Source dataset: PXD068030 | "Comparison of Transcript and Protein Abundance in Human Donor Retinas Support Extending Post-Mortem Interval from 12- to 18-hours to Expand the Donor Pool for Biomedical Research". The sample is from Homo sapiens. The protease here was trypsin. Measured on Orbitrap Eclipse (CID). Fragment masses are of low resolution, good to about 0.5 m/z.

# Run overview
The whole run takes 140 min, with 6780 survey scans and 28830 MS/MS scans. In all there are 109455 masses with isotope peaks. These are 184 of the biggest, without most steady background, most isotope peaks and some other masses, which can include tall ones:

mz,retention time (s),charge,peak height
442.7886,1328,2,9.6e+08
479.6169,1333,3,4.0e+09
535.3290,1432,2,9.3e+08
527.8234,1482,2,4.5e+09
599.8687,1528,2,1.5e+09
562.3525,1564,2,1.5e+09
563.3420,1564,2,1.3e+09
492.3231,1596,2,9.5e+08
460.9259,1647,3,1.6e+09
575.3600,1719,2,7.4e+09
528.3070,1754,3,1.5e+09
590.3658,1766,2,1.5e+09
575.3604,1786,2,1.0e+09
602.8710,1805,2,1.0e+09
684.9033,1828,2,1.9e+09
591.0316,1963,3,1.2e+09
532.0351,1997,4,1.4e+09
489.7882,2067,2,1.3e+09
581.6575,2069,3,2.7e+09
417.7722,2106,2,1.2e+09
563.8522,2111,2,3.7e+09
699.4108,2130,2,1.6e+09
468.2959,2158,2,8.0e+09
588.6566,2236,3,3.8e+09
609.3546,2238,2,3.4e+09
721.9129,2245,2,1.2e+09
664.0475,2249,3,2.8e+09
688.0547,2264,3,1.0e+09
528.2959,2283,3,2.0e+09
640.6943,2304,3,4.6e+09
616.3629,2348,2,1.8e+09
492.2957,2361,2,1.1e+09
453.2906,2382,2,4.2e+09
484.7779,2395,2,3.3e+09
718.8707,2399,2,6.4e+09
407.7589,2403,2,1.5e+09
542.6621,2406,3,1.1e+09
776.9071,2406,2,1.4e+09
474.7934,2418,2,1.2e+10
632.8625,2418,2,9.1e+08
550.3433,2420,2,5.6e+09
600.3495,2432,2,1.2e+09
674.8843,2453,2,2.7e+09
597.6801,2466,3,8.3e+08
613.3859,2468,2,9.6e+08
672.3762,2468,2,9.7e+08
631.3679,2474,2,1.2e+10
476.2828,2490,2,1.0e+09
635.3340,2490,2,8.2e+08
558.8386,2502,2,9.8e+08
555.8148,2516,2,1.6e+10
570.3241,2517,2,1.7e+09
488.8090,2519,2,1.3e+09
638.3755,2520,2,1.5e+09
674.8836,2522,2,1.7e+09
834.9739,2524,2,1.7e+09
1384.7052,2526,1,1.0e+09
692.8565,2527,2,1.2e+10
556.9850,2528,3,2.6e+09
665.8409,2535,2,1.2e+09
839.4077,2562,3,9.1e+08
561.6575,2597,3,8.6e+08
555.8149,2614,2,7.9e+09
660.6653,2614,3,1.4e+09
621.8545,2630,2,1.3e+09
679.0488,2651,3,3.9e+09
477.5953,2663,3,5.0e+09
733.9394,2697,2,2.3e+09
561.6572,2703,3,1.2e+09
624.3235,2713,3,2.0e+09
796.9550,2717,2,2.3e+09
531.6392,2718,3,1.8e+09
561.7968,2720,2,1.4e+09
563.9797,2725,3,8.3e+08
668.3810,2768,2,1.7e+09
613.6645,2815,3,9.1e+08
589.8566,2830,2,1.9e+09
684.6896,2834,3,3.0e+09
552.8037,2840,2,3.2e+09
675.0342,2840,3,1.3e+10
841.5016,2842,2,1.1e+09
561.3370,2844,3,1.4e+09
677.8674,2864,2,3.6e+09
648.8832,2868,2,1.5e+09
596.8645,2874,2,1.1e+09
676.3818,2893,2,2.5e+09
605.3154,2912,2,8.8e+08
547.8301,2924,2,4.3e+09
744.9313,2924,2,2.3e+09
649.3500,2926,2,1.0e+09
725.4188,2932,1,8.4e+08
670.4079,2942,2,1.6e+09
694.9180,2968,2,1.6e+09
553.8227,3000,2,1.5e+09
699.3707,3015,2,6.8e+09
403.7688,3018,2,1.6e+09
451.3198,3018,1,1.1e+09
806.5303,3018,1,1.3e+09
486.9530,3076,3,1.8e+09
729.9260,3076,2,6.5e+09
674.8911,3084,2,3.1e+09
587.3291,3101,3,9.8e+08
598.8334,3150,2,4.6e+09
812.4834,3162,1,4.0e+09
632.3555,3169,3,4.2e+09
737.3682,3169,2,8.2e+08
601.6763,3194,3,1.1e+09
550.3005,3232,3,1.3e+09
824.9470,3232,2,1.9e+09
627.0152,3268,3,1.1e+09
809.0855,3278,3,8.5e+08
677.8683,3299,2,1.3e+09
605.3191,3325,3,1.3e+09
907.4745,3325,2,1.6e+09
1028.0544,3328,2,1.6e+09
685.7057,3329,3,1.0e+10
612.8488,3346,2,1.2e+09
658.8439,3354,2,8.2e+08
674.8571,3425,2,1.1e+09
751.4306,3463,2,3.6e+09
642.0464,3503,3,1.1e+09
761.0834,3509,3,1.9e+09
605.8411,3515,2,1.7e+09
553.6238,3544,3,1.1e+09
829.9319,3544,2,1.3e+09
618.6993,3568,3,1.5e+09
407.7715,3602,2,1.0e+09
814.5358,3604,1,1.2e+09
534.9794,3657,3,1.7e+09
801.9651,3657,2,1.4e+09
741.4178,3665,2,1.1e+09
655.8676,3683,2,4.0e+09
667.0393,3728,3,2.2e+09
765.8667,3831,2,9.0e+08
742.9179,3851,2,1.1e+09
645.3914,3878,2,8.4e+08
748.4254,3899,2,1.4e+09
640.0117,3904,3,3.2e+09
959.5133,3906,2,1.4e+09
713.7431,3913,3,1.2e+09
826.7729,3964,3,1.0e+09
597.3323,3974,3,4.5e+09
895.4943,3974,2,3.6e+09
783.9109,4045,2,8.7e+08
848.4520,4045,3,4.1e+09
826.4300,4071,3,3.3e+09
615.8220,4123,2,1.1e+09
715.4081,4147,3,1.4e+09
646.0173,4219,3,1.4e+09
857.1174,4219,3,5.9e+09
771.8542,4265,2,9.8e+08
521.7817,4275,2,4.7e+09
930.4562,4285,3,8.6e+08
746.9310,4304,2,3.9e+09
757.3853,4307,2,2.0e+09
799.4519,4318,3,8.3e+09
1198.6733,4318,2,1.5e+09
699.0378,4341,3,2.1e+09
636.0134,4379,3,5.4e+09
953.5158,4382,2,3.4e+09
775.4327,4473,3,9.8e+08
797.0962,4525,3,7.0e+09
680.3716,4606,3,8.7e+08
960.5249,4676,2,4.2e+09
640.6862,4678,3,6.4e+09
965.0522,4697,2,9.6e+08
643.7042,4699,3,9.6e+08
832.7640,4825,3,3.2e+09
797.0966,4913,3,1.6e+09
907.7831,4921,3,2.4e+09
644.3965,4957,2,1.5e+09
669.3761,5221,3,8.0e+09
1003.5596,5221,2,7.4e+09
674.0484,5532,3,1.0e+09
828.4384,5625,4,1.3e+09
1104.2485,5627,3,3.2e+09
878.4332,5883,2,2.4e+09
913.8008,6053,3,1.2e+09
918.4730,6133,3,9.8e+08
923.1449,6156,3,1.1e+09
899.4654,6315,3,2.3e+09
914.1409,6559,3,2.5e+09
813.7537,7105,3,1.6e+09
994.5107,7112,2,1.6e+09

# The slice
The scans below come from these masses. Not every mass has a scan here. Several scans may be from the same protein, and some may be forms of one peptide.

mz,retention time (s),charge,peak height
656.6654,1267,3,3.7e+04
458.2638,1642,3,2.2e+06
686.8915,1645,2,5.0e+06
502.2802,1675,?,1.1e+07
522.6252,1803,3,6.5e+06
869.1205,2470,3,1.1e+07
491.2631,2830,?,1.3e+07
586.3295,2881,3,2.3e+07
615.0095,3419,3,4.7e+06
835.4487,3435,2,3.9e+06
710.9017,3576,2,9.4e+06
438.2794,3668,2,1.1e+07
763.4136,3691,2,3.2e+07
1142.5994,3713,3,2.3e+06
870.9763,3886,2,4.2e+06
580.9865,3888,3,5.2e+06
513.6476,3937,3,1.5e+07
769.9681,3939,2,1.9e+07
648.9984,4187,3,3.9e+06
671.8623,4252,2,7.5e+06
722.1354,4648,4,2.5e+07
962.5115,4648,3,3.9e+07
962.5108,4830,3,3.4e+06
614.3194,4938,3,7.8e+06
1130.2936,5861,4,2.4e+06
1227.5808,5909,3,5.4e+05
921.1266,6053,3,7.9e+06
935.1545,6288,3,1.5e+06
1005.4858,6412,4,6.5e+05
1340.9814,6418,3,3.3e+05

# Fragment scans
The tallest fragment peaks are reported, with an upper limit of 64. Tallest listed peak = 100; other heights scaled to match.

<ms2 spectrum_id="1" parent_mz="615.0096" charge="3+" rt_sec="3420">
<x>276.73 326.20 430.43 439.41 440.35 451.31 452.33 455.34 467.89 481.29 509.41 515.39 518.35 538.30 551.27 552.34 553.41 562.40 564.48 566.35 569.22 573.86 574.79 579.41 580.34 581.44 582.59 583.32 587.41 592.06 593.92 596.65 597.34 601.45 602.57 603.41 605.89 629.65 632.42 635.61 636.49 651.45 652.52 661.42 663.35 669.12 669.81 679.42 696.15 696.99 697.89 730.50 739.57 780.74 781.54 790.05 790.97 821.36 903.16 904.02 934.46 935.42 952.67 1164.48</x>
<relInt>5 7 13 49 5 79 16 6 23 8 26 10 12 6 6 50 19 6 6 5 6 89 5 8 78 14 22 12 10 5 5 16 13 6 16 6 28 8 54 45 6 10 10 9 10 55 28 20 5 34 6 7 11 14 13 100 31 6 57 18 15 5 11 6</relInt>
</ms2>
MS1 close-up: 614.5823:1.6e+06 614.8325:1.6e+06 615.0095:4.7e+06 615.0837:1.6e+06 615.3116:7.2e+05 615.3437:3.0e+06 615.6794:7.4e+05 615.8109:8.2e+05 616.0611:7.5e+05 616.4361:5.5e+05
Peak identities: 573.86 = b7-H2O(2+), 451.31 = y1, 580.34 = y2, 632.42 = b8(2+), 696.99 = b9(2+), 509.41 = b6-H2O(2+), 467.89 = b5(2+), 582.59 = b7(2+), 679.42 = y3, 452.33 = y1+i, 934.46 = b5, 581.44 = y2+i, 518.35 = b6(2+), 515.39 = b2-NH3, 661.42 = y3-H2O, 821.36 = b4, 562.40 = y2-H2O, 1164.48 = b7, 455.34 = y5(2+), 935.42 = b5+i
Plausible peptides:
1. (tmtpro)-LNC(cam)EITEVEK(tmtpro) [0.99]
Source protein: Follistatin-related protein 5 (FSTL5, Q8N475)

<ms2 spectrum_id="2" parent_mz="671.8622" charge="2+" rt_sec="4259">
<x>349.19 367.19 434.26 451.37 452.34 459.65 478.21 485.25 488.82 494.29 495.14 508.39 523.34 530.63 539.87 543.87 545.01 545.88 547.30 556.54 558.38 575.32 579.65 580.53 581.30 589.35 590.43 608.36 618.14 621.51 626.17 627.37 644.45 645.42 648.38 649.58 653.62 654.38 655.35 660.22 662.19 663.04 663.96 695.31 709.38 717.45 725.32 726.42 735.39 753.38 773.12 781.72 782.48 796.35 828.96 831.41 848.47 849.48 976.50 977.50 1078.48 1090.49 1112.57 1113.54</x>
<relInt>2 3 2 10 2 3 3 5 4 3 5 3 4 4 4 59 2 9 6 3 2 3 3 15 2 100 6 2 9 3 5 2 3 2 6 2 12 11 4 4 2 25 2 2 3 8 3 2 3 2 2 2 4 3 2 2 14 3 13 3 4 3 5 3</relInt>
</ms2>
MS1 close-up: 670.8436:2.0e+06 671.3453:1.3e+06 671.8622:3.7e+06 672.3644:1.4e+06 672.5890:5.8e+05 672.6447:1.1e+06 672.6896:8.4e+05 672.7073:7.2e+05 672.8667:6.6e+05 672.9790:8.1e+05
Peak identities: 663.04 = p-H2O(2+), 848.47 = b5, 976.50 = b6, 717.45 = b4-H2O, 648.38 = b3, 547.30 = b2, 495.14 = y4, 735.39 = b4, 977.50 = b6+i, 478.21 = y4-NH3, 1090.49 = b7, 367.19 = y3, 796.35 = y7, 849.48 = b5+i, 608.36 = y5, 695.31 = y6, 434.26 = b1, 349.19 = y3-H2O
Plausible peptides:
1. (tmtpro)-EITSLQNSF [0.99]
Source protein: Sarcolemmal membrane-associated protein (SLMAP, Q14BN4)

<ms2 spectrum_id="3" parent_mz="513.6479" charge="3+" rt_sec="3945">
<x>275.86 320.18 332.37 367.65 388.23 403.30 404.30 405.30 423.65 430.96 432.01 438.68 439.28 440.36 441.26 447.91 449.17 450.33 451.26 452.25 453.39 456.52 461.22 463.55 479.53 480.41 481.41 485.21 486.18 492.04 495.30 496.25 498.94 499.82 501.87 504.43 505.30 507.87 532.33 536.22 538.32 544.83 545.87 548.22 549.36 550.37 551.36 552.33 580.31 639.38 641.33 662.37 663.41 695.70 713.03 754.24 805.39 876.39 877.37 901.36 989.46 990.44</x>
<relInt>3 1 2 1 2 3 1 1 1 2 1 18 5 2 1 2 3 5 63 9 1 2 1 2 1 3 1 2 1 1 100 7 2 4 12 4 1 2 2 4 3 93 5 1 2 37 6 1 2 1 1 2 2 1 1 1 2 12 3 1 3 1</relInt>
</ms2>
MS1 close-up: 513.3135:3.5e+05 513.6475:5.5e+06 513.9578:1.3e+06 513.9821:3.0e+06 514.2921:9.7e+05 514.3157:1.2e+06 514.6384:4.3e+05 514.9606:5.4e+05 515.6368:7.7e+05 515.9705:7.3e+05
Peak identities: 495.30 = b6(2+), 544.83 = b7(2+), 451.26 = y1, 550.37 = y2, 438.68 = b5(2+), 876.39 = b5, 452.25 = y1+i, 551.36 = y2+i, 877.37 = b5+i, 989.46 = b6, 403.30 = b4(2+), 275.86 = y2(2+), 332.37 = y3(2+), 990.44 = b6+i
Plausible peptides:
1. (tmtpro)-EELEALVK(tmtpro) [0.99]
Source protein: Dihydropyrimidinase-related protein 4 (DPYSL4, O14531)

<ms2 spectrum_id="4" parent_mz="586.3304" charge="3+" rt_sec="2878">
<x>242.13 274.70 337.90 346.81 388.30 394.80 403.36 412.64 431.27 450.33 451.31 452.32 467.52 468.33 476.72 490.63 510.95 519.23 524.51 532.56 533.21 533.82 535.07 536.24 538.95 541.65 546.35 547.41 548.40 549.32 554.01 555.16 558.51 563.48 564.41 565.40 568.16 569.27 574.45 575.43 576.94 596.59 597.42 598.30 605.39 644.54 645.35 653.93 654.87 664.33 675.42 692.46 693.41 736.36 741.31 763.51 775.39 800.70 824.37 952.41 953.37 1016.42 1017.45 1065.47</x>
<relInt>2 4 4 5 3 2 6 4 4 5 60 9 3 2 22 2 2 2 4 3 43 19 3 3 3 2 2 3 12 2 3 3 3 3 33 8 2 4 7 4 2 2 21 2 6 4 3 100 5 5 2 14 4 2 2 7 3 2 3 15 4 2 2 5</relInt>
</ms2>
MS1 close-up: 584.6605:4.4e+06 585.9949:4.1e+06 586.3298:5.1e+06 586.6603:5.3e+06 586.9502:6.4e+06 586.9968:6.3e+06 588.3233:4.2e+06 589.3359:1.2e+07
Peak identities: 653.93 = b8(2+), 451.31 = y1, 533.21 = b6(2+), 564.41 = y2, 476.72 = b5(2+), 597.42 = b7(2+), 952.41 = b5, 692.46 = y3, 452.32 = y1+i, 565.40 = y2+i, 403.36 = y4(2+), 664.33 = b3, 1065.47 = b6, 412.64 = b4(2+), 693.41 = y3+i, 953.37 = b5+i, 824.37 = b4, 546.35 = y2-H2O
Plausible peptides:
1. (tmtpro)-TEEC(cam)QLQLK(tmtpro) [0.99]
Source protein: Protein phosphatase 1 regulatory subunit 21 (PPP1R21, Q6ZMI0)

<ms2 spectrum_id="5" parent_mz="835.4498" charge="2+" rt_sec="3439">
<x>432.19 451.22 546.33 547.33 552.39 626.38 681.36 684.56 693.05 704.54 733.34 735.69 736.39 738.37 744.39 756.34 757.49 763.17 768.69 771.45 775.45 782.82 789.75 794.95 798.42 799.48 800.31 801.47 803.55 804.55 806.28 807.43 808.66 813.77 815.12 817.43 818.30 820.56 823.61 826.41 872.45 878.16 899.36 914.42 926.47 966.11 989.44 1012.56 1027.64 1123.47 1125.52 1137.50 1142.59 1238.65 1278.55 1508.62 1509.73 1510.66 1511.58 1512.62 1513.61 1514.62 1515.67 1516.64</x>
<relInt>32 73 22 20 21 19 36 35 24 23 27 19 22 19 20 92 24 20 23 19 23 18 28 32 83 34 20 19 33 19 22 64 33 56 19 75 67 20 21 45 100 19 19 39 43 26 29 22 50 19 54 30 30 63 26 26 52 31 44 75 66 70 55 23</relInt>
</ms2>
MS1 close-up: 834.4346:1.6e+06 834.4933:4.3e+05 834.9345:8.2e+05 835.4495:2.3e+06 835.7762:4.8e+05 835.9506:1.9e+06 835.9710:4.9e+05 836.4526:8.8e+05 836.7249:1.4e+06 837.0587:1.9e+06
Peak identities: 872.45 = y7, 798.42 = b5, 1238.65 = b9, 1125.52 = b8, 826.41 = p-H2O(2+), 799.48 = b5+i, 432.19 = y3, 1278.55 = y11, 1012.56 = b7, 626.38 = b3, 771.45 = y6, 899.36 = b6
Plausible peptides:
1. (tmtpro)-SAYGDTIIIPC(cam)R [0.99]
Source protein: CD166 antigen (ALCAM, Q13740)

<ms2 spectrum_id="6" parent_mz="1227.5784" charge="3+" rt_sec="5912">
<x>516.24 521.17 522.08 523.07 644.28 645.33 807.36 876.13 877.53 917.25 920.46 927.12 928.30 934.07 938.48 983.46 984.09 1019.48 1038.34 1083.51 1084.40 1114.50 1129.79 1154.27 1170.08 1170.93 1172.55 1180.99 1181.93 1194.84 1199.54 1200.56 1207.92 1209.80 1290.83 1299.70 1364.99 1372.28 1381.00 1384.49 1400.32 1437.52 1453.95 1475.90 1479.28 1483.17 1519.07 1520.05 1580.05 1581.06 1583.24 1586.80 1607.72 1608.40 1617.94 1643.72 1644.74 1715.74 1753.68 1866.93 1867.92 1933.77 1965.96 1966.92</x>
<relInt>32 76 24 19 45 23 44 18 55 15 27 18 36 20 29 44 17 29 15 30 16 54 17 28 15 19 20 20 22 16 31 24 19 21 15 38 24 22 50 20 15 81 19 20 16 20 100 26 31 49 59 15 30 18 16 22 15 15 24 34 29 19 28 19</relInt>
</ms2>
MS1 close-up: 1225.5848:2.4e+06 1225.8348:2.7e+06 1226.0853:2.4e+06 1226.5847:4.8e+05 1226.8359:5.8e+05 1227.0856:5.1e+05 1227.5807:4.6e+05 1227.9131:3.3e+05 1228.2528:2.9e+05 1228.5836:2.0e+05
Peak identities: 1519.07 = b24(2+), 1437.52 = b23(2+), 1583.24 = b25(2+), 1381.00 = b22(2+), 644.28 = y5, 807.36 = y6, 1299.70 = b21(2+), 516.24 = y4, 1607.72 = b12, 1083.51 = y8, 1019.48 = b16(2+), 938.48 = b6, 920.46 = y7, 1753.68 = b28(2+), 645.33 = y5+i, 1643.72 = y13, 1372.28 = y23(2+) or b22-H2O(2+), 984.09 = b15(2+), 1084.40 = y8+i, 1290.83 = b21-H2O(2+), 1170.08 = b19(2+), 1644.74 = y13+i, 1586.80 = y12
Plausible peptides:
1. (tmtpro)-C(cam)SALSDPSQ(deam)DLQFIVAGDEC(cam)VYLYQPDER [0.35]
2. (tmtpro)-C(cam)SALSDPSQDLQ(deam)FIVAGDEC(cam)VYLYQPDER [0.30]
The site of the modification is ambiguous.
Source protein: Vacuolar protein sorting-associated protein 11 homolog (VPS11, Q9H270), if the peptide is right

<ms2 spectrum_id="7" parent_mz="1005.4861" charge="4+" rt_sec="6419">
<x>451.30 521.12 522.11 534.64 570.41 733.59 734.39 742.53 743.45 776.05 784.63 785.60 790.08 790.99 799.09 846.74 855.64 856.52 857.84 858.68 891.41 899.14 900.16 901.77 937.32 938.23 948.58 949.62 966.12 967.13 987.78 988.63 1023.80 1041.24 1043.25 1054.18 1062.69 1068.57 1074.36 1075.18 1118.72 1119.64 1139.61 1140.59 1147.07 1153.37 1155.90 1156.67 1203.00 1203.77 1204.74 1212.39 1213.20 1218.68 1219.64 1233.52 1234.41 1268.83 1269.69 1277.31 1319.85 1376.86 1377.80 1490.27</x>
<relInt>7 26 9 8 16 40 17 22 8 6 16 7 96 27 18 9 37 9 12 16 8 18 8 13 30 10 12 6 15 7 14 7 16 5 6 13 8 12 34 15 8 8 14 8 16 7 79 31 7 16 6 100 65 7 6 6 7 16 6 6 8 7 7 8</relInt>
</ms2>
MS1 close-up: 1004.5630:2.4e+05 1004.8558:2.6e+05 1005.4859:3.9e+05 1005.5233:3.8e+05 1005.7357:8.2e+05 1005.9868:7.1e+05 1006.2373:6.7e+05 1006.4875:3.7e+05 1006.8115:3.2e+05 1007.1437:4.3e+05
Peak identities: 1212.39 = y20(2+), 1155.90 = y19(2+), 855.64 = b13(2+), 1074.36 = y18(2+), 937.32 = b6, 742.53 = b11(2+), 799.09 = b12(2+), 784.63 = y13(2+), 1268.83 = y21(2+), 570.41 = b8(2+), 1023.80 = y17(2+), 966.12 = y16(2+), 1139.61 = b8, 901.77 = y15(2+), 1068.57 = b7, 938.23 = b6+i, 1140.59 = b8+i, 1376.86 = y23(2+), 1153.37 = b18(2+), 1277.31 = b20(2+)
Plausible peptides:
1. (tmtpro)-ATSEEDMAQDTIIYTDESFTPDLNIFQDVLHR [0.90]
Source protein: Guanine nucleotide exchange factor C9orf72 (C9orf72, Q96LT7)

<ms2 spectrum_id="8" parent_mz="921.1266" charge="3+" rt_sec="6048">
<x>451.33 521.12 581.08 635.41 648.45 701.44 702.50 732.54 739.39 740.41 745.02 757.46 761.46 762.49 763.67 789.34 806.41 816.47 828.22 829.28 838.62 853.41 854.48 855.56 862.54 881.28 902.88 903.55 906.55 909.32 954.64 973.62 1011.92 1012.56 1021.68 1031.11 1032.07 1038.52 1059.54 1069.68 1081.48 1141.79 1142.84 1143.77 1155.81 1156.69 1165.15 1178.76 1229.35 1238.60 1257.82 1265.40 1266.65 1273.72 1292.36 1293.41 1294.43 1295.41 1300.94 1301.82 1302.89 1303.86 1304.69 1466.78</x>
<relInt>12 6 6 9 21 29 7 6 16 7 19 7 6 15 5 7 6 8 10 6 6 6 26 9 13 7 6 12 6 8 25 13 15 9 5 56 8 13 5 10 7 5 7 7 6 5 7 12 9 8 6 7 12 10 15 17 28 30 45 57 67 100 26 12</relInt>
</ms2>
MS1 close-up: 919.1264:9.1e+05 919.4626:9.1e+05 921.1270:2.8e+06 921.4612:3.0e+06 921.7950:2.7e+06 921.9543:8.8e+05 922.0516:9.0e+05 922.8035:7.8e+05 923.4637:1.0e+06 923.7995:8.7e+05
Peak identities: none made
Plausible peptides: no peptide assigned

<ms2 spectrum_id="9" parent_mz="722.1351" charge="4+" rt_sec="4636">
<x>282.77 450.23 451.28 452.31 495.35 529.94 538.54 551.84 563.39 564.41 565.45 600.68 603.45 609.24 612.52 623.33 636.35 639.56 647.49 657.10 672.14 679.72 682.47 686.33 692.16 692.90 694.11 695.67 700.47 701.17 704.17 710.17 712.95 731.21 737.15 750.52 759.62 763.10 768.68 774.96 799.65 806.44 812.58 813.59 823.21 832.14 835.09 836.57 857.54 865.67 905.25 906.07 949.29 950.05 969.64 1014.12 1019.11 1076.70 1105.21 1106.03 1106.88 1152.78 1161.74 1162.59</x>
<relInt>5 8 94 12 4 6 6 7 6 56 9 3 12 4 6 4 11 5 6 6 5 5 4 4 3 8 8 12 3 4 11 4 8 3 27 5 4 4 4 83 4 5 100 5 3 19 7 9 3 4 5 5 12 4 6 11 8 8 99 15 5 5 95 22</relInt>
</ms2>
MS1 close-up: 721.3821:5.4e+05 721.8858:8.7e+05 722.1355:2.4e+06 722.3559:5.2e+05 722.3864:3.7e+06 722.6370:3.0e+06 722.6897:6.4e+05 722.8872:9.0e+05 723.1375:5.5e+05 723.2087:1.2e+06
Peak identities: 1105.21 = b17(2+), 1161.74 = b18(2+), 451.28 = y1, 564.41 = y2, 832.14 = y12(2+), 949.29 = y14(2+), 603.45 = a3, 452.31 = y1+i, 565.45 = y2+i, 836.57 = b12(2+), 694.11 = b9(2+), 1076.70 = b16(2+) or b7, 1019.11 = b15(2+), 750.52 = y11(2+)
Plausible peptides:
1. (tmtpro)-IVNDDQSFYADVHVEDGLIK(tmtpro) [0.99]
Source protein: Dihydropyrimidinase-related protein 4 (DPYSL4, O14531)

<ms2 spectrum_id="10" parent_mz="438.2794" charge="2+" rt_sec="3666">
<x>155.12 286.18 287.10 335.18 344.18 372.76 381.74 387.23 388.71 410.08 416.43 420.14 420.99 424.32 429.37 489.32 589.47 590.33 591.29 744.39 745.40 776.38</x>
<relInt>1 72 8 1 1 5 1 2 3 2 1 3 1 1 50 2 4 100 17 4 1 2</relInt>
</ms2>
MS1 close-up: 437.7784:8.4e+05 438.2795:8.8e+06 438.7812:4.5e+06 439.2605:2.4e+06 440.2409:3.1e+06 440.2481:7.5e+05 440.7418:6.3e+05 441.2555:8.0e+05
Peak identities: none made
Plausible peptides: no reliable match

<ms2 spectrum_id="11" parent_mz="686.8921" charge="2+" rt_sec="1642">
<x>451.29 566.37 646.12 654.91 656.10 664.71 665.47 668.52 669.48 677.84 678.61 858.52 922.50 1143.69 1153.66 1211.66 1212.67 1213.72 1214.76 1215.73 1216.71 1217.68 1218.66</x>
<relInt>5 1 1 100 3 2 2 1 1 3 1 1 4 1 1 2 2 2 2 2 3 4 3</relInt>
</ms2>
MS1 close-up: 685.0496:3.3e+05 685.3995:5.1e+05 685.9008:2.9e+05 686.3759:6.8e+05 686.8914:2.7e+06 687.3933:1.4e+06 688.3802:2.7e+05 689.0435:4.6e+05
Peak identities: 451.29 = y1, 677.84 = p-H2O(2+), 665.47 = y3, 566.37 = y2
Plausible peptides:
1. (tmtpro)-GAQM(ox)VDK(tmtpro) [0.90]
Source protein: Pleckstrin homology domain-containing family O member 2 (PLEKHO2, Q8TD55)

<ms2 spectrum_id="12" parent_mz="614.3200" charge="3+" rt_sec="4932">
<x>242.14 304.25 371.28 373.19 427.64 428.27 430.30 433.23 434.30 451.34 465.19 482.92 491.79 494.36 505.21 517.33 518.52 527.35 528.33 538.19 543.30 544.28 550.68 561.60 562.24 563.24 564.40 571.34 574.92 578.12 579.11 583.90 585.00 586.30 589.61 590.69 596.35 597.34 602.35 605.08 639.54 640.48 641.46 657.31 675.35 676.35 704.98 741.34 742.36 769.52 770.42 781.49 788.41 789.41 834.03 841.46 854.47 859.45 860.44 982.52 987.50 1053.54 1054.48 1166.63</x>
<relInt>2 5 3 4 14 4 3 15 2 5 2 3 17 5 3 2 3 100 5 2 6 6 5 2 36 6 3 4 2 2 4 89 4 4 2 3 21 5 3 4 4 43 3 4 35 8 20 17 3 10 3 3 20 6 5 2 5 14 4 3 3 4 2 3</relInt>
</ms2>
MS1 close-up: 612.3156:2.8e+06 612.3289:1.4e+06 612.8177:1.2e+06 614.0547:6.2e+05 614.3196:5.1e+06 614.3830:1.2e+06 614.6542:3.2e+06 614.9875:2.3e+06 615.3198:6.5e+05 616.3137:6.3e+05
Peak identities: 527.35 = b6(2+), 583.90 = b7(2+), 640.48 = b8(2+), 562.24 = y4, 675.35 = y5, 788.41 = y6, 704.98 = b9(2+), 491.79 = b5(2+), 741.34 = b3, 433.23 = y3, 427.64 = b4(2+), 859.45 = y7, 769.52 = b10(2+), 676.35 = y5+i, 544.28 = y4-H2O, 563.24 = y4+i, 789.41 = y6+i, 854.47 = b4, 304.25 = y2, 834.03 = b11(2+), 494.36 = y8(2+), 1053.54 = b6, 657.31 = y5-H2O, 860.44 = y7+i, 742.36 = b3+i, 987.50 = y8, 1166.63 = b7, 982.52 = b5, 430.30 = y7(2+), 465.19 = b1, 434.30 = y3+i, 1054.48 = b6+i
Plausible peptides:
1. (tmtpro)-C(cam)FELQALLEEER [0.99]
Source protein: Sarcolemmal membrane-associated protein (SLMAP, Q14BN4)

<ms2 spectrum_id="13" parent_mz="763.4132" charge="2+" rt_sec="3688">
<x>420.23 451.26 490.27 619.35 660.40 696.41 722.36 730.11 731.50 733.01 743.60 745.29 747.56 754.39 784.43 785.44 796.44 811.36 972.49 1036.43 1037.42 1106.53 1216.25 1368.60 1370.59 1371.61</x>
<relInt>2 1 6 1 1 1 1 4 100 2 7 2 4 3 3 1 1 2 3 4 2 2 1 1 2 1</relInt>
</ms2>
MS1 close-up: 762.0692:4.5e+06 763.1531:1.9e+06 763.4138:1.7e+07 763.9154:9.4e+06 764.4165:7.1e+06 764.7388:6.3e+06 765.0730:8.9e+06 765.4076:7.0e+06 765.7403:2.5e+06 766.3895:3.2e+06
Peak identities: 490.27 = y4, 1036.43 = b6, 754.39 = p-H2O(2+), 420.23 = b1, 1106.53 = y9, 1037.42 = b6+i
Plausible peptides:
1. (tmtpro)-DQM(ox)LLDTLTR [0.60]
Source protein: Guanylyl cyclase-activating protein 1 (GUCA1A, P43080), if the peptide is right

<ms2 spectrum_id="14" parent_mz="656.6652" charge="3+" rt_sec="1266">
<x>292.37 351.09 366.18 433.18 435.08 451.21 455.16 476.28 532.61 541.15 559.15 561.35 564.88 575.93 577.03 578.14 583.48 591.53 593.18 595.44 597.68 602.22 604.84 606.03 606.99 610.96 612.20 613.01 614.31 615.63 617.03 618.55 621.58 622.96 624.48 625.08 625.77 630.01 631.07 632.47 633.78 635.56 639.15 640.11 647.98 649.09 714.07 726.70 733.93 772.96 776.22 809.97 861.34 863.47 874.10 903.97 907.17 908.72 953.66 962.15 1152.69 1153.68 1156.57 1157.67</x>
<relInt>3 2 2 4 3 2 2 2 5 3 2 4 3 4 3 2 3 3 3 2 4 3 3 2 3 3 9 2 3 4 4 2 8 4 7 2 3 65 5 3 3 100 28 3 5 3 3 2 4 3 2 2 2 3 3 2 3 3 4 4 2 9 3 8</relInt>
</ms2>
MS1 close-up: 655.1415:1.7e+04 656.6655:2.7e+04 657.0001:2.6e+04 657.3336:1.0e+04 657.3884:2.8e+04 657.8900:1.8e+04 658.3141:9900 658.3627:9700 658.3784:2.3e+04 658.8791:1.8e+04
Peak identities: none made
Plausible peptides: no reliable match

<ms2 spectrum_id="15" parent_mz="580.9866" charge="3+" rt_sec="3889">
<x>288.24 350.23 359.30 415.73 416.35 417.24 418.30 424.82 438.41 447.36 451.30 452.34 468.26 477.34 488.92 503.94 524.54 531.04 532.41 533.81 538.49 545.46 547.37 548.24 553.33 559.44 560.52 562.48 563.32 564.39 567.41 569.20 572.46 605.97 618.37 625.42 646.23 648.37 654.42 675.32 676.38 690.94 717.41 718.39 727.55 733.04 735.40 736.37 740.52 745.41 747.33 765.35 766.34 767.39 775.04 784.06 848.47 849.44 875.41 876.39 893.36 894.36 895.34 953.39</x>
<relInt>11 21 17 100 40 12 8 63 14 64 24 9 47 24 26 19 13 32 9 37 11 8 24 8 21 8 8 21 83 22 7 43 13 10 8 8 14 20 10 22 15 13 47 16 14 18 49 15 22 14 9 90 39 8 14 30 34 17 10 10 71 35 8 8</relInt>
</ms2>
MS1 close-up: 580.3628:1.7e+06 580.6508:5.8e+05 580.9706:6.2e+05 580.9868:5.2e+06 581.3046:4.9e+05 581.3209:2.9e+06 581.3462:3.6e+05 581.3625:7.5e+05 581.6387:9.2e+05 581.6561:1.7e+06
Compared with scan 2, this peptide measures about 398.23 Da heavier. Shared peaks include scan 2's b3, b4 and b5. Moved by the same mass: scan 2's y3 to 765.35 (y6 here), y4 to 893.36 (y7 here).
Peak identities: 765.35 = y6, 563.32 = y4, 893.36 = y7, 447.36 = y7(2+), 735.40 = b4, 717.41 = b4-H2O, 416.35 = y3, 766.34 = y6+i, 894.36 = y7+i, 848.47 = b5, 784.06 = b11(2+), 488.92 = b6(2+), 547.37 = b2 or y9(2+), 564.39 = y4+i, 648.37 = b3, 503.94 = y8(2+), 849.44 = b5+i, 718.39 = b4-H2O+i, 736.37 = b4+i, 775.04 = b11-H2O(2+), 727.55 = b10(2+), 417.24 = y3+i, 288.24 = y2, 654.42 = y11(2+) or b9-H2O(2+)
Plausible peptides:
1. (tmtpro)-EITSLQN(deam)SFQLR [0.90]
2. (tmtpro)-EITSLQNSFQ(deam)LR [0.05]
The site of the modification is ambiguous.
Source protein: Sarcolemmal membrane-associated protein (SLMAP, Q14BN4)

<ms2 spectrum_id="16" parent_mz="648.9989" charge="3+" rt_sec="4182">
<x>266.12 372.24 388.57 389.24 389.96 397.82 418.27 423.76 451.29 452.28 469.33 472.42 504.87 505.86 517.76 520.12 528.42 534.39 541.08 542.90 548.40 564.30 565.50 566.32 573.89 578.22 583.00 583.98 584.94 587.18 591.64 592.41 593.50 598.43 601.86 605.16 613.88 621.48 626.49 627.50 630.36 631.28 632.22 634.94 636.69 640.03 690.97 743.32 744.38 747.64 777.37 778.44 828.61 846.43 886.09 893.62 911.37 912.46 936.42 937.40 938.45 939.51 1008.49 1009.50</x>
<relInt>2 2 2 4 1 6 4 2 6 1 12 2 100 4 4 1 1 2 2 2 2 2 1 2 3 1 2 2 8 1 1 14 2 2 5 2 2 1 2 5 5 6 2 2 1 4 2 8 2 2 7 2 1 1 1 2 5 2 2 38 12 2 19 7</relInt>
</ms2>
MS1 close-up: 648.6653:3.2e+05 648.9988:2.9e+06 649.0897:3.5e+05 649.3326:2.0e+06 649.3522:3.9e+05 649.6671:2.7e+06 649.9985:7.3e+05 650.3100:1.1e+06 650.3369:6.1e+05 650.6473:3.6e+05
Peak identities: 504.87 = y9(2+), 937.40 = b5, 1008.49 = y9, 469.33 = b5(2+), 938.45 = b5+i, 743.32 = y6, 584.94 = y10(2+), 777.37 = b4, 1009.50 = y9+i, 630.36 = b3, 911.37 = y8, 601.86 = b8(2+), 418.27 = b1, 778.44 = b4+i, 744.38 = y6+i, 912.46 = y8+i
Plausible peptides:
1. (tmtpro)-IPDFC(cam)PPAPDQIDR [0.99]
Source protein: Dual specificity protein phosphatase 23 (DUSP23, Q9BVJ7)

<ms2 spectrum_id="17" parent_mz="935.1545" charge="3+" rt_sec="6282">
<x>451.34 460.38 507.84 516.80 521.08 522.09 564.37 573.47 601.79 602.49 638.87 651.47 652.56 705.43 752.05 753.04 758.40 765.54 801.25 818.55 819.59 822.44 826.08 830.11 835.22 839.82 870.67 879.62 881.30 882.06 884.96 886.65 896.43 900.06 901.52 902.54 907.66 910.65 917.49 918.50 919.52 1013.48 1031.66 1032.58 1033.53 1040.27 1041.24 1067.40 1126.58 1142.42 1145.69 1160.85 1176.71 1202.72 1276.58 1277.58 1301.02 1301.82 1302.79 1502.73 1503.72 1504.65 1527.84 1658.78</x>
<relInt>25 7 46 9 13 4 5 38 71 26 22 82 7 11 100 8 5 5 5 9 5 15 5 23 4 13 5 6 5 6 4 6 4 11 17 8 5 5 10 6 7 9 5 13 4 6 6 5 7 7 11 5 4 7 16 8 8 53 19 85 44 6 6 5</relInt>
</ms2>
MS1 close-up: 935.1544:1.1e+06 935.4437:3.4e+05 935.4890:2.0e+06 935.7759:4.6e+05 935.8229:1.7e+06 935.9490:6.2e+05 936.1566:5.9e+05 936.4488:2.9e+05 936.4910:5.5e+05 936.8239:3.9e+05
Peak identities: 752.05 = y13(2+), 1502.73 = y13, 651.47 = b10(2+), 601.79 = b9(2+), 1301.82 = b10, 1503.72 = y13+i, 573.47 = b8(2+), 830.11 = y15(2+), 638.87 = y11(2+), 1302.79 = b10+i, 901.52 = b6-H2O, 1276.58 = y11, 1032.58 = b7, 1145.69 = b8, 705.43 = b4, 818.55 = b5, 516.80 = b7(2+), 1277.58 = y11+i, 902.54 = b6-H2O+i, 1202.72 = b9, 919.52 = b6, 886.65 = y16(2+), 1527.84 = b12, 819.59 = b5+i, 1658.78 = y15, 1176.71 = y22-H2O(2+), 1033.53 = b7+i
Plausible peptides:
1. (tmtpro)-EGDVITIIGVPEPGWFEGELEGR [0.90]
Source protein: Dynamin-binding protein (DNMBP, Q6XZF7)

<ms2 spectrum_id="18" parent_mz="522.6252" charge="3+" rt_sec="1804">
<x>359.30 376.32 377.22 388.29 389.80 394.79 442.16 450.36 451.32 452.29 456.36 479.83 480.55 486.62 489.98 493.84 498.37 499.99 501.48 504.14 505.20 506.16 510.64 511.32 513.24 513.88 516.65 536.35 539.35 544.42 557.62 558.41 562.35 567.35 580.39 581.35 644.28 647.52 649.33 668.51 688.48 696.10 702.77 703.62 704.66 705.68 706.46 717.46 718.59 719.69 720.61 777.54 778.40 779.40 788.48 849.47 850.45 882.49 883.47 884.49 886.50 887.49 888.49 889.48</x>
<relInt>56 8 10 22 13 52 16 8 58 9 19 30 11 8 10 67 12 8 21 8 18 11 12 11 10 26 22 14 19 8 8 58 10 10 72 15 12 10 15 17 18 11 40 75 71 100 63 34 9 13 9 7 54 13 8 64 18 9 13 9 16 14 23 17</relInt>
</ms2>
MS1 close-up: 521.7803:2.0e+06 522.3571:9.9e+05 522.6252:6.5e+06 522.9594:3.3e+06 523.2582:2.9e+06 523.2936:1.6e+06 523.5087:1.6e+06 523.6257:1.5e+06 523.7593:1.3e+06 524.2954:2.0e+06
Peak identities: 580.39 = y2, 493.84 = b6(2+), 849.47 = b5, 558.41 = b7(2+), 451.32 = y1, 359.30 = y3(2+), 778.40 = b4, 394.79 = y4(2+), 717.46 = y3, 850.45 = b5+i, 649.33 = b3, 581.35 = y2+i, 536.35 = b2, 779.40 = b4+i, 389.80 = b4(2+), 562.35 = y2-H2O, 718.59 = y3+i, 452.29 = y1+i, 788.48 = y4, 376.32 = b1
Plausible peptides:
1. (tmtpro)-AC(cam)IEAHEK(tmtpro) [0.99]
Source protein: E3 ubiquitin-protein ligase makorin-3 (MKRN3, Q13064) (or a close relative)

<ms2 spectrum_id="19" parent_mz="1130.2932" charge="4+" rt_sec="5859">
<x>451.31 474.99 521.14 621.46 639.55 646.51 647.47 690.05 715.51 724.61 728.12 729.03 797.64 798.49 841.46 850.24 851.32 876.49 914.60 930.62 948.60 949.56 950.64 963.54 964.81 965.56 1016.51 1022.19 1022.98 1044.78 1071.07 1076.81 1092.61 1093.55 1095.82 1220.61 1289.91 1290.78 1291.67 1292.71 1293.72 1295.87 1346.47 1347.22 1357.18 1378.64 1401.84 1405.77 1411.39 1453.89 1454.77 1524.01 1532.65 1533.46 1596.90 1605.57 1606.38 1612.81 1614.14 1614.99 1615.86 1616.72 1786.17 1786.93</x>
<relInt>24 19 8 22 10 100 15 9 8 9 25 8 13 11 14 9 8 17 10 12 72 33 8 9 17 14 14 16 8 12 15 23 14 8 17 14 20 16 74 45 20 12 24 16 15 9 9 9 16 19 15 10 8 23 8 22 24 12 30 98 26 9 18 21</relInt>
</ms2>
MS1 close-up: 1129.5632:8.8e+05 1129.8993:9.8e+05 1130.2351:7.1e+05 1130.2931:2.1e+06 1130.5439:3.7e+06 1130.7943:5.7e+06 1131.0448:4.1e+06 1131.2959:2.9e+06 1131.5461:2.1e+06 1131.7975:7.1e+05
Peak identities: 646.51 = y9(2+), 1291.67 = y9, 948.60 = y6, 1292.71 = y9+i, 949.56 = y6+i, 1614.14 = b25(2+), 728.12 = y10(2+), 451.31 = y1, 1346.47 = y20(2+) or b21(2+), 621.46 = y3, 1289.91 = b20(2+), 1453.89 = y22(2+), 474.99 = y6(2+), 876.49 = b5, 1454.77 = y10, 1092.61 = b7, 1220.61 = b8, 930.62 = y6-H2O, 1612.81 = b12, 1295.87 = y19(2+), 914.60 = y13(2+) or b14(2+), 1401.84 = b22-H2O(2+) or y21-NH3(2+), 690.05 = b10(2+), 1378.64 = b10, 963.54 = b6, 1532.65 = b24(2+), 1093.55 = b7+i
Plausible peptides:
1. (tmtpro)-SNQELSEQGTSFSQTC(cam)LTQFLEDEYPDMPTEGIK(tmtpro) [0.99]
Source protein: Large ribosomal subunit protein mL44 (MRPL44, Q9H9J2)

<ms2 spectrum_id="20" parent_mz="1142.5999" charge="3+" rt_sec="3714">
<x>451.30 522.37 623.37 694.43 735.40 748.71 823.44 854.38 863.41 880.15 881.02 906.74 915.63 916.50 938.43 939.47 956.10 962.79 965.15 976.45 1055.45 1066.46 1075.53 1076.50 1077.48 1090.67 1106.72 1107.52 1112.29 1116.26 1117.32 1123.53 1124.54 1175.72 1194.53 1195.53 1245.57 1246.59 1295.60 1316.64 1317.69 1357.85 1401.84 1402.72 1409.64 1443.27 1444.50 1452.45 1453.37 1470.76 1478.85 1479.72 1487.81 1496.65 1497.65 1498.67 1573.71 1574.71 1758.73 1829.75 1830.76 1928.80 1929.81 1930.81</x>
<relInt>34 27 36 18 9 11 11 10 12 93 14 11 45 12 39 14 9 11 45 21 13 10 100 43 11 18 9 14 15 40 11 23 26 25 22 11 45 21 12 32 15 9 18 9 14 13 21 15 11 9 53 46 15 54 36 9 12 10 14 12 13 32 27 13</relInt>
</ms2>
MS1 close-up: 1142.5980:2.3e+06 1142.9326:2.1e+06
Peak identities: 1075.53 = b8, 880.15 = b15(2+), 1496.65 = y12, 1478.85 = b28-H2O(2+), 1245.57 = b10, 915.63 = b16(2+), 965.15 = b17(2+), 1076.50 = b8+i, 1116.26 = b20(2+), 938.43 = y6, 1497.65 = y12+i, 623.37 = y3, 451.30 = y1, 1316.64 = b11, 522.37 = y2, 1175.72 = y21(2+), 1123.53 = y8, 1194.53 = y9, 1246.59 = b10+i, 976.45 = b7, 1090.67 = y19(2+), 1401.84 = b26(2+), 694.43 = y4, 1487.81 = b28(2+), 1317.69 = b11+i, 1452.45 = b27(2+), 1409.64 = y11, 939.47 = y6+i, 1758.73 = b15, 1830.76 = b16+i, 1443.27 = b27-H2O(2+), 1055.45 = y18(2+), 1573.71 = b13, 1295.60 = y10, 1829.75 = b16, 863.41 = b6, 1195.53 = y9+i, 748.71 = y12(2+), 823.44 = y5, 1574.71 = b13+i, 1066.46 = y7, 735.40 = b5, 956.10 = b17-H2O(2+)
Plausible peptides:
1. (tmtpro)-NTGSAQLVGLAQENAAVSNTAGQDEATAK(tmtpro) as its M+1 isotope [0.99]
Source protein: Protein phosphatase 1 regulatory subunit 21 (PPP1R21, Q6ZMI0)

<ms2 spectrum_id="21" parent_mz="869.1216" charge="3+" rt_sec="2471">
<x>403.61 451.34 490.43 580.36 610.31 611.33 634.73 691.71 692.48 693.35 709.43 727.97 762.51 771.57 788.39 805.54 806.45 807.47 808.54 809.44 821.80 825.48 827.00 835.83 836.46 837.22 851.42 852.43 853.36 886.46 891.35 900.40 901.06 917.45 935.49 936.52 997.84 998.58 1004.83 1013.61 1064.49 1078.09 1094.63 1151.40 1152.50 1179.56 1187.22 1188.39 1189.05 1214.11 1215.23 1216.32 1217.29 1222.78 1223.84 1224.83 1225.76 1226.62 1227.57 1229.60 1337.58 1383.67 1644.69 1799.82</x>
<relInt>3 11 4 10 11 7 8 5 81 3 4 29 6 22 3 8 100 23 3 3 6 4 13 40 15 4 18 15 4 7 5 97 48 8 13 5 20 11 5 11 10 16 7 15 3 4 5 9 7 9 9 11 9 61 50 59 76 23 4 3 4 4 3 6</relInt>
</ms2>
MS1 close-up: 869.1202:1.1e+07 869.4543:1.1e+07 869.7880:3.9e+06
Peak identities: 806.45 = y4, 900.40 = b10(2+), 692.48 = b6(2+), 1222.78 = y8, 1223.84 = y8+i, 835.83 = b9(2+), 727.97 = b7(2+), 807.47 = y4+i, 771.57 = b8(2+), 1078.09 = b13(2+), 1151.40 = y7, 827.00 = b9-H2O(2+), 935.49 = y5, 1013.61 = b12(2+), 451.34 = y1, 1064.49 = y6, 580.36 = y2, 917.45 = y5-H2O, 1094.63 = y13(2+), 762.51 = b8-H2O(2+), 1799.82 = b10, 936.52 = y5+i, 1383.67 = b6, 709.43 = y3, 1337.58 = y9, 490.43 = b3(2+), 1152.50 = y7+i, 788.39 = y4-H2O
Plausible peptides:
1. (tmtpro)-LK(tmtpro)EC(cam)EDASEEPEEK(tmtpro) [0.99]
Source protein: Large neutral amino acids transporter small subunit 4 (SLC43A2, Q8N370)

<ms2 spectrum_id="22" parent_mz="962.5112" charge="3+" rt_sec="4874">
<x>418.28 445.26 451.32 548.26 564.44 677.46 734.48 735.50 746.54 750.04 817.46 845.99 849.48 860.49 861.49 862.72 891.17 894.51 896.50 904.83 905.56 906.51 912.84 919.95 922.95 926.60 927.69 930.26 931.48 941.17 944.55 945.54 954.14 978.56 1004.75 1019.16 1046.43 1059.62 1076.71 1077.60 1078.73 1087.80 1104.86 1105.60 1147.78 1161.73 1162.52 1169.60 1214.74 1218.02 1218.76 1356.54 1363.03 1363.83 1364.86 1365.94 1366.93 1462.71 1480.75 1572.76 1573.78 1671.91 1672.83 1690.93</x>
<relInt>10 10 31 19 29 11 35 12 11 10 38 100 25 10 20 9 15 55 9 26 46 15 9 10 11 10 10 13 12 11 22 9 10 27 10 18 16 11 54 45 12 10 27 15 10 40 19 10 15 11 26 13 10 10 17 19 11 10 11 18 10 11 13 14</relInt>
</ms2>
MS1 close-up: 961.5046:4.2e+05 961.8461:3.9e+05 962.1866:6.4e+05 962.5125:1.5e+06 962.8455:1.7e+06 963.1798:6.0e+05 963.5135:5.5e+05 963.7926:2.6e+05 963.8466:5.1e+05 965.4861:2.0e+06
The same neutral mass as scan 9, at another charge, but 4 min later. Recurring here: that scan's b15(2+), b18(2+), y1 and y2.
Peak identities: 1076.71 = b16(2+), 905.56 = y13(2+), 1077.60 = y7, 1161.73 = b18(2+), 734.48 = y4, 451.32 = y1, 564.44 = y2, 978.56 = y6, 849.48 = y5, 861.49 = b5, 1572.76 = b11, 1019.16 = b15(2+), 1214.74 = y8, 1672.83 = b12+i, 735.50 = y4+i, 1078.73 = y7+i, 1059.62 = y7-H2O or b7-NH3, 1218.02 = b19(2+), 746.54 = b4 or y17-H2O(3+), 1671.91 = b12, 677.46 = y3, 1573.78 = b11+i, 418.28 = b1
Plausible peptides:
1. (tmtpro)-IVNDDQSFYADVHVEDGLIK(tmtpro) [0.99]
Source protein: Dihydropyrimidinase-related protein 4 (DPYSL4, O14531)

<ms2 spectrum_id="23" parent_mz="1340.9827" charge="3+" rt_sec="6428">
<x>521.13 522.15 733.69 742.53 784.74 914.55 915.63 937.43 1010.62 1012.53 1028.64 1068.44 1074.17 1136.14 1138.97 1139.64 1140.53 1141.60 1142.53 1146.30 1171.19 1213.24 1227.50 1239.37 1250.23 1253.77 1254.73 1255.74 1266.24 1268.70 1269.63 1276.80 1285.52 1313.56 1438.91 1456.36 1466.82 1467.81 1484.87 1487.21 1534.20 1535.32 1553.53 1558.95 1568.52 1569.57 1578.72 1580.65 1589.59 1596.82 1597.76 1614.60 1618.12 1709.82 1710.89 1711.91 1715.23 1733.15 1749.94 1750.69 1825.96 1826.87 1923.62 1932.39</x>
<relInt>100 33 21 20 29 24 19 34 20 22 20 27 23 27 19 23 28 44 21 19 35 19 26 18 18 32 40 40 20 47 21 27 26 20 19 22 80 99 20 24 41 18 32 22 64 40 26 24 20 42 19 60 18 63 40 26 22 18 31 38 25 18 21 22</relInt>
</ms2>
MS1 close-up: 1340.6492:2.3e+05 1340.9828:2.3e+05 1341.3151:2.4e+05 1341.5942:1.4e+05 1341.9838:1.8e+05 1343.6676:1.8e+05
Peak identities: 1466.82 = y12, 1709.82 = b13, 1268.70 = y21(2+), 1141.60 = y9, 1596.82 = b12, 1710.89 = b13+i, 1254.73 = y10, 937.43 = b6, 1553.53 = b25(2+), 1068.44 = b7, 1578.72 = b12-H2O, 914.55 = y7, 1074.17 = y18(2+), 1139.64 = b8, 1142.53 = y9+i, 742.53 = b11(2+), 1010.62 = y8-NH3, 1597.76 = b12+i
Plausible peptides:
1. (tmtpro)-ATSEEDMAQDTIIYTDESFTPDLNIFQDVLHR as its M+2 isotope [0.90]
Source protein: Guanine nucleotide exchange factor C9orf72 (C9orf72, Q96LT7)

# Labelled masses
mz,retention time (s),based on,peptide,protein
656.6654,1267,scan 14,unknown,-
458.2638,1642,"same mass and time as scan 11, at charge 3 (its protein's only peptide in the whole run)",(tmtpro)-GAQM(ox)VDK(tmtpro),PLEKHO2 (rests on one peptide)
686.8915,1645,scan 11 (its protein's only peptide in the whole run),(tmtpro)-GAQM(ox)VDK(tmtpro),PLEKHO2 (rests on one peptide)
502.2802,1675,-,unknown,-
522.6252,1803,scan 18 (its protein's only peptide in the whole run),(tmtpro)-AC(cam)IEAHEK(tmtpro),MKRN3 (or a close relative) (rests on one peptide)
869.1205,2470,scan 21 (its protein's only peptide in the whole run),(tmtpro)-LK(tmtpro)EC(cam)EDASEEPEEK(tmtpro),SLC43A2 (rests on one peptide)
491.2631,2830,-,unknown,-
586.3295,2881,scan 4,(tmtpro)-TEEC(cam)QLQLK(tmtpro),PPP1R21
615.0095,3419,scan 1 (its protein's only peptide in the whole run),(tmtpro)-LNC(cam)EITEVEK(tmtpro),FSTL5 (rests on one peptide)
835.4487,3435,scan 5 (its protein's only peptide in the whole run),(tmtpro)-SAYGDTIIIPC(cam)R,ALCAM (rests on one peptide)
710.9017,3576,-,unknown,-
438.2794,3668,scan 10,unknown,-
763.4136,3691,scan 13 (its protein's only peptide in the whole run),(tmtpro)-DQM(ox)LLDTLTR (uncertain),"GUCA1A, if the peptide is right (rests on one peptide)"
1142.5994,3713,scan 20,(tmtpro)-NTGSAQLVGLAQENAAVSNTAGQDEATAK(tmtpro) as its M+1 isotope,PPP1R21
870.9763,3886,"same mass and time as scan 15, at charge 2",(tmtpro)-EITSLQN(deam)SFQLR (site uncertain),SLMAP
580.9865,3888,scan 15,(tmtpro)-EITSLQN(deam)SFQLR (site uncertain),SLMAP
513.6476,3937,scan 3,(tmtpro)-EELEALVK(tmtpro),DPYSL4
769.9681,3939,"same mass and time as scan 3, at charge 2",(tmtpro)-EELEALVK(tmtpro),DPYSL4
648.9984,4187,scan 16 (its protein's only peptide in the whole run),(tmtpro)-IPDFC(cam)PPAPDQIDR,DUSP23 (rests on one peptide)
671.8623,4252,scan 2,(tmtpro)-EITSLQNSF,SLMAP
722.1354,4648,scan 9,(tmtpro)-IVNDDQSFYADVHVEDGLIK(tmtpro),DPYSL4
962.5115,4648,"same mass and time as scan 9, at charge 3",(tmtpro)-IVNDDQSFYADVHVEDGLIK(tmtpro),DPYSL4
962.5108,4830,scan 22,(tmtpro)-IVNDDQSFYADVHVEDGLIK(tmtpro),DPYSL4
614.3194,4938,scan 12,(tmtpro)-C(cam)FELQALLEEER,SLMAP
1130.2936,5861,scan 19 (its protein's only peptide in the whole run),(tmtpro)-SNQELSEQGTSFSQTC(cam)LTQFLEDEYPDMPTEGIK(tmtpro),MRPL44 (rests on one peptide)
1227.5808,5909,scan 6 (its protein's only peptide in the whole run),(tmtpro)-C(cam)SALSDPSQ(deam)DLQFIVAGDEC(cam)VYLYQPDER (only a guess),"VPS11, if the peptide is right (rests on one peptide)"
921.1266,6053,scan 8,unknown,-
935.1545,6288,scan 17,(tmtpro)-EGDVITIIGVPEPGWFEGELEGR,DNMBP
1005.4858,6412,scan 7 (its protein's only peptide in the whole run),(tmtpro)-ATSEEDMAQDTIIYTDESFTPDLNIFQDVLHR,C9orf72 (rests on one peptide)
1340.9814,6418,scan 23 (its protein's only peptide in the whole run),(tmtpro)-ATSEEDMAQDTIIYTDESFTPDLNIFQDVLHR as its M+2 isotope,C9orf72 (rests on one peptide)

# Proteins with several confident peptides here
- Scans 2, 12 and 15: 3 peptides of Sarcolemmal membrane-associated protein (SLMAP, Q14BN4). These scans cover residues 520-531 and 629-640 of its 828 residues.
- Scans 3, 9 and 22: 2 peptides of Dihydropyrimidinase-related protein 4 (DPYSL4, O14531). These scans cover residues 24-43 and 150-157 of its 572 residues.
- Scans 4 and 20: 2 peptides of Protein phosphatase 1 regulatory subunit 21 (PPP1R21, Q6ZMI0). These scans cover residues 197-205 and 606-634 of its 780 residues.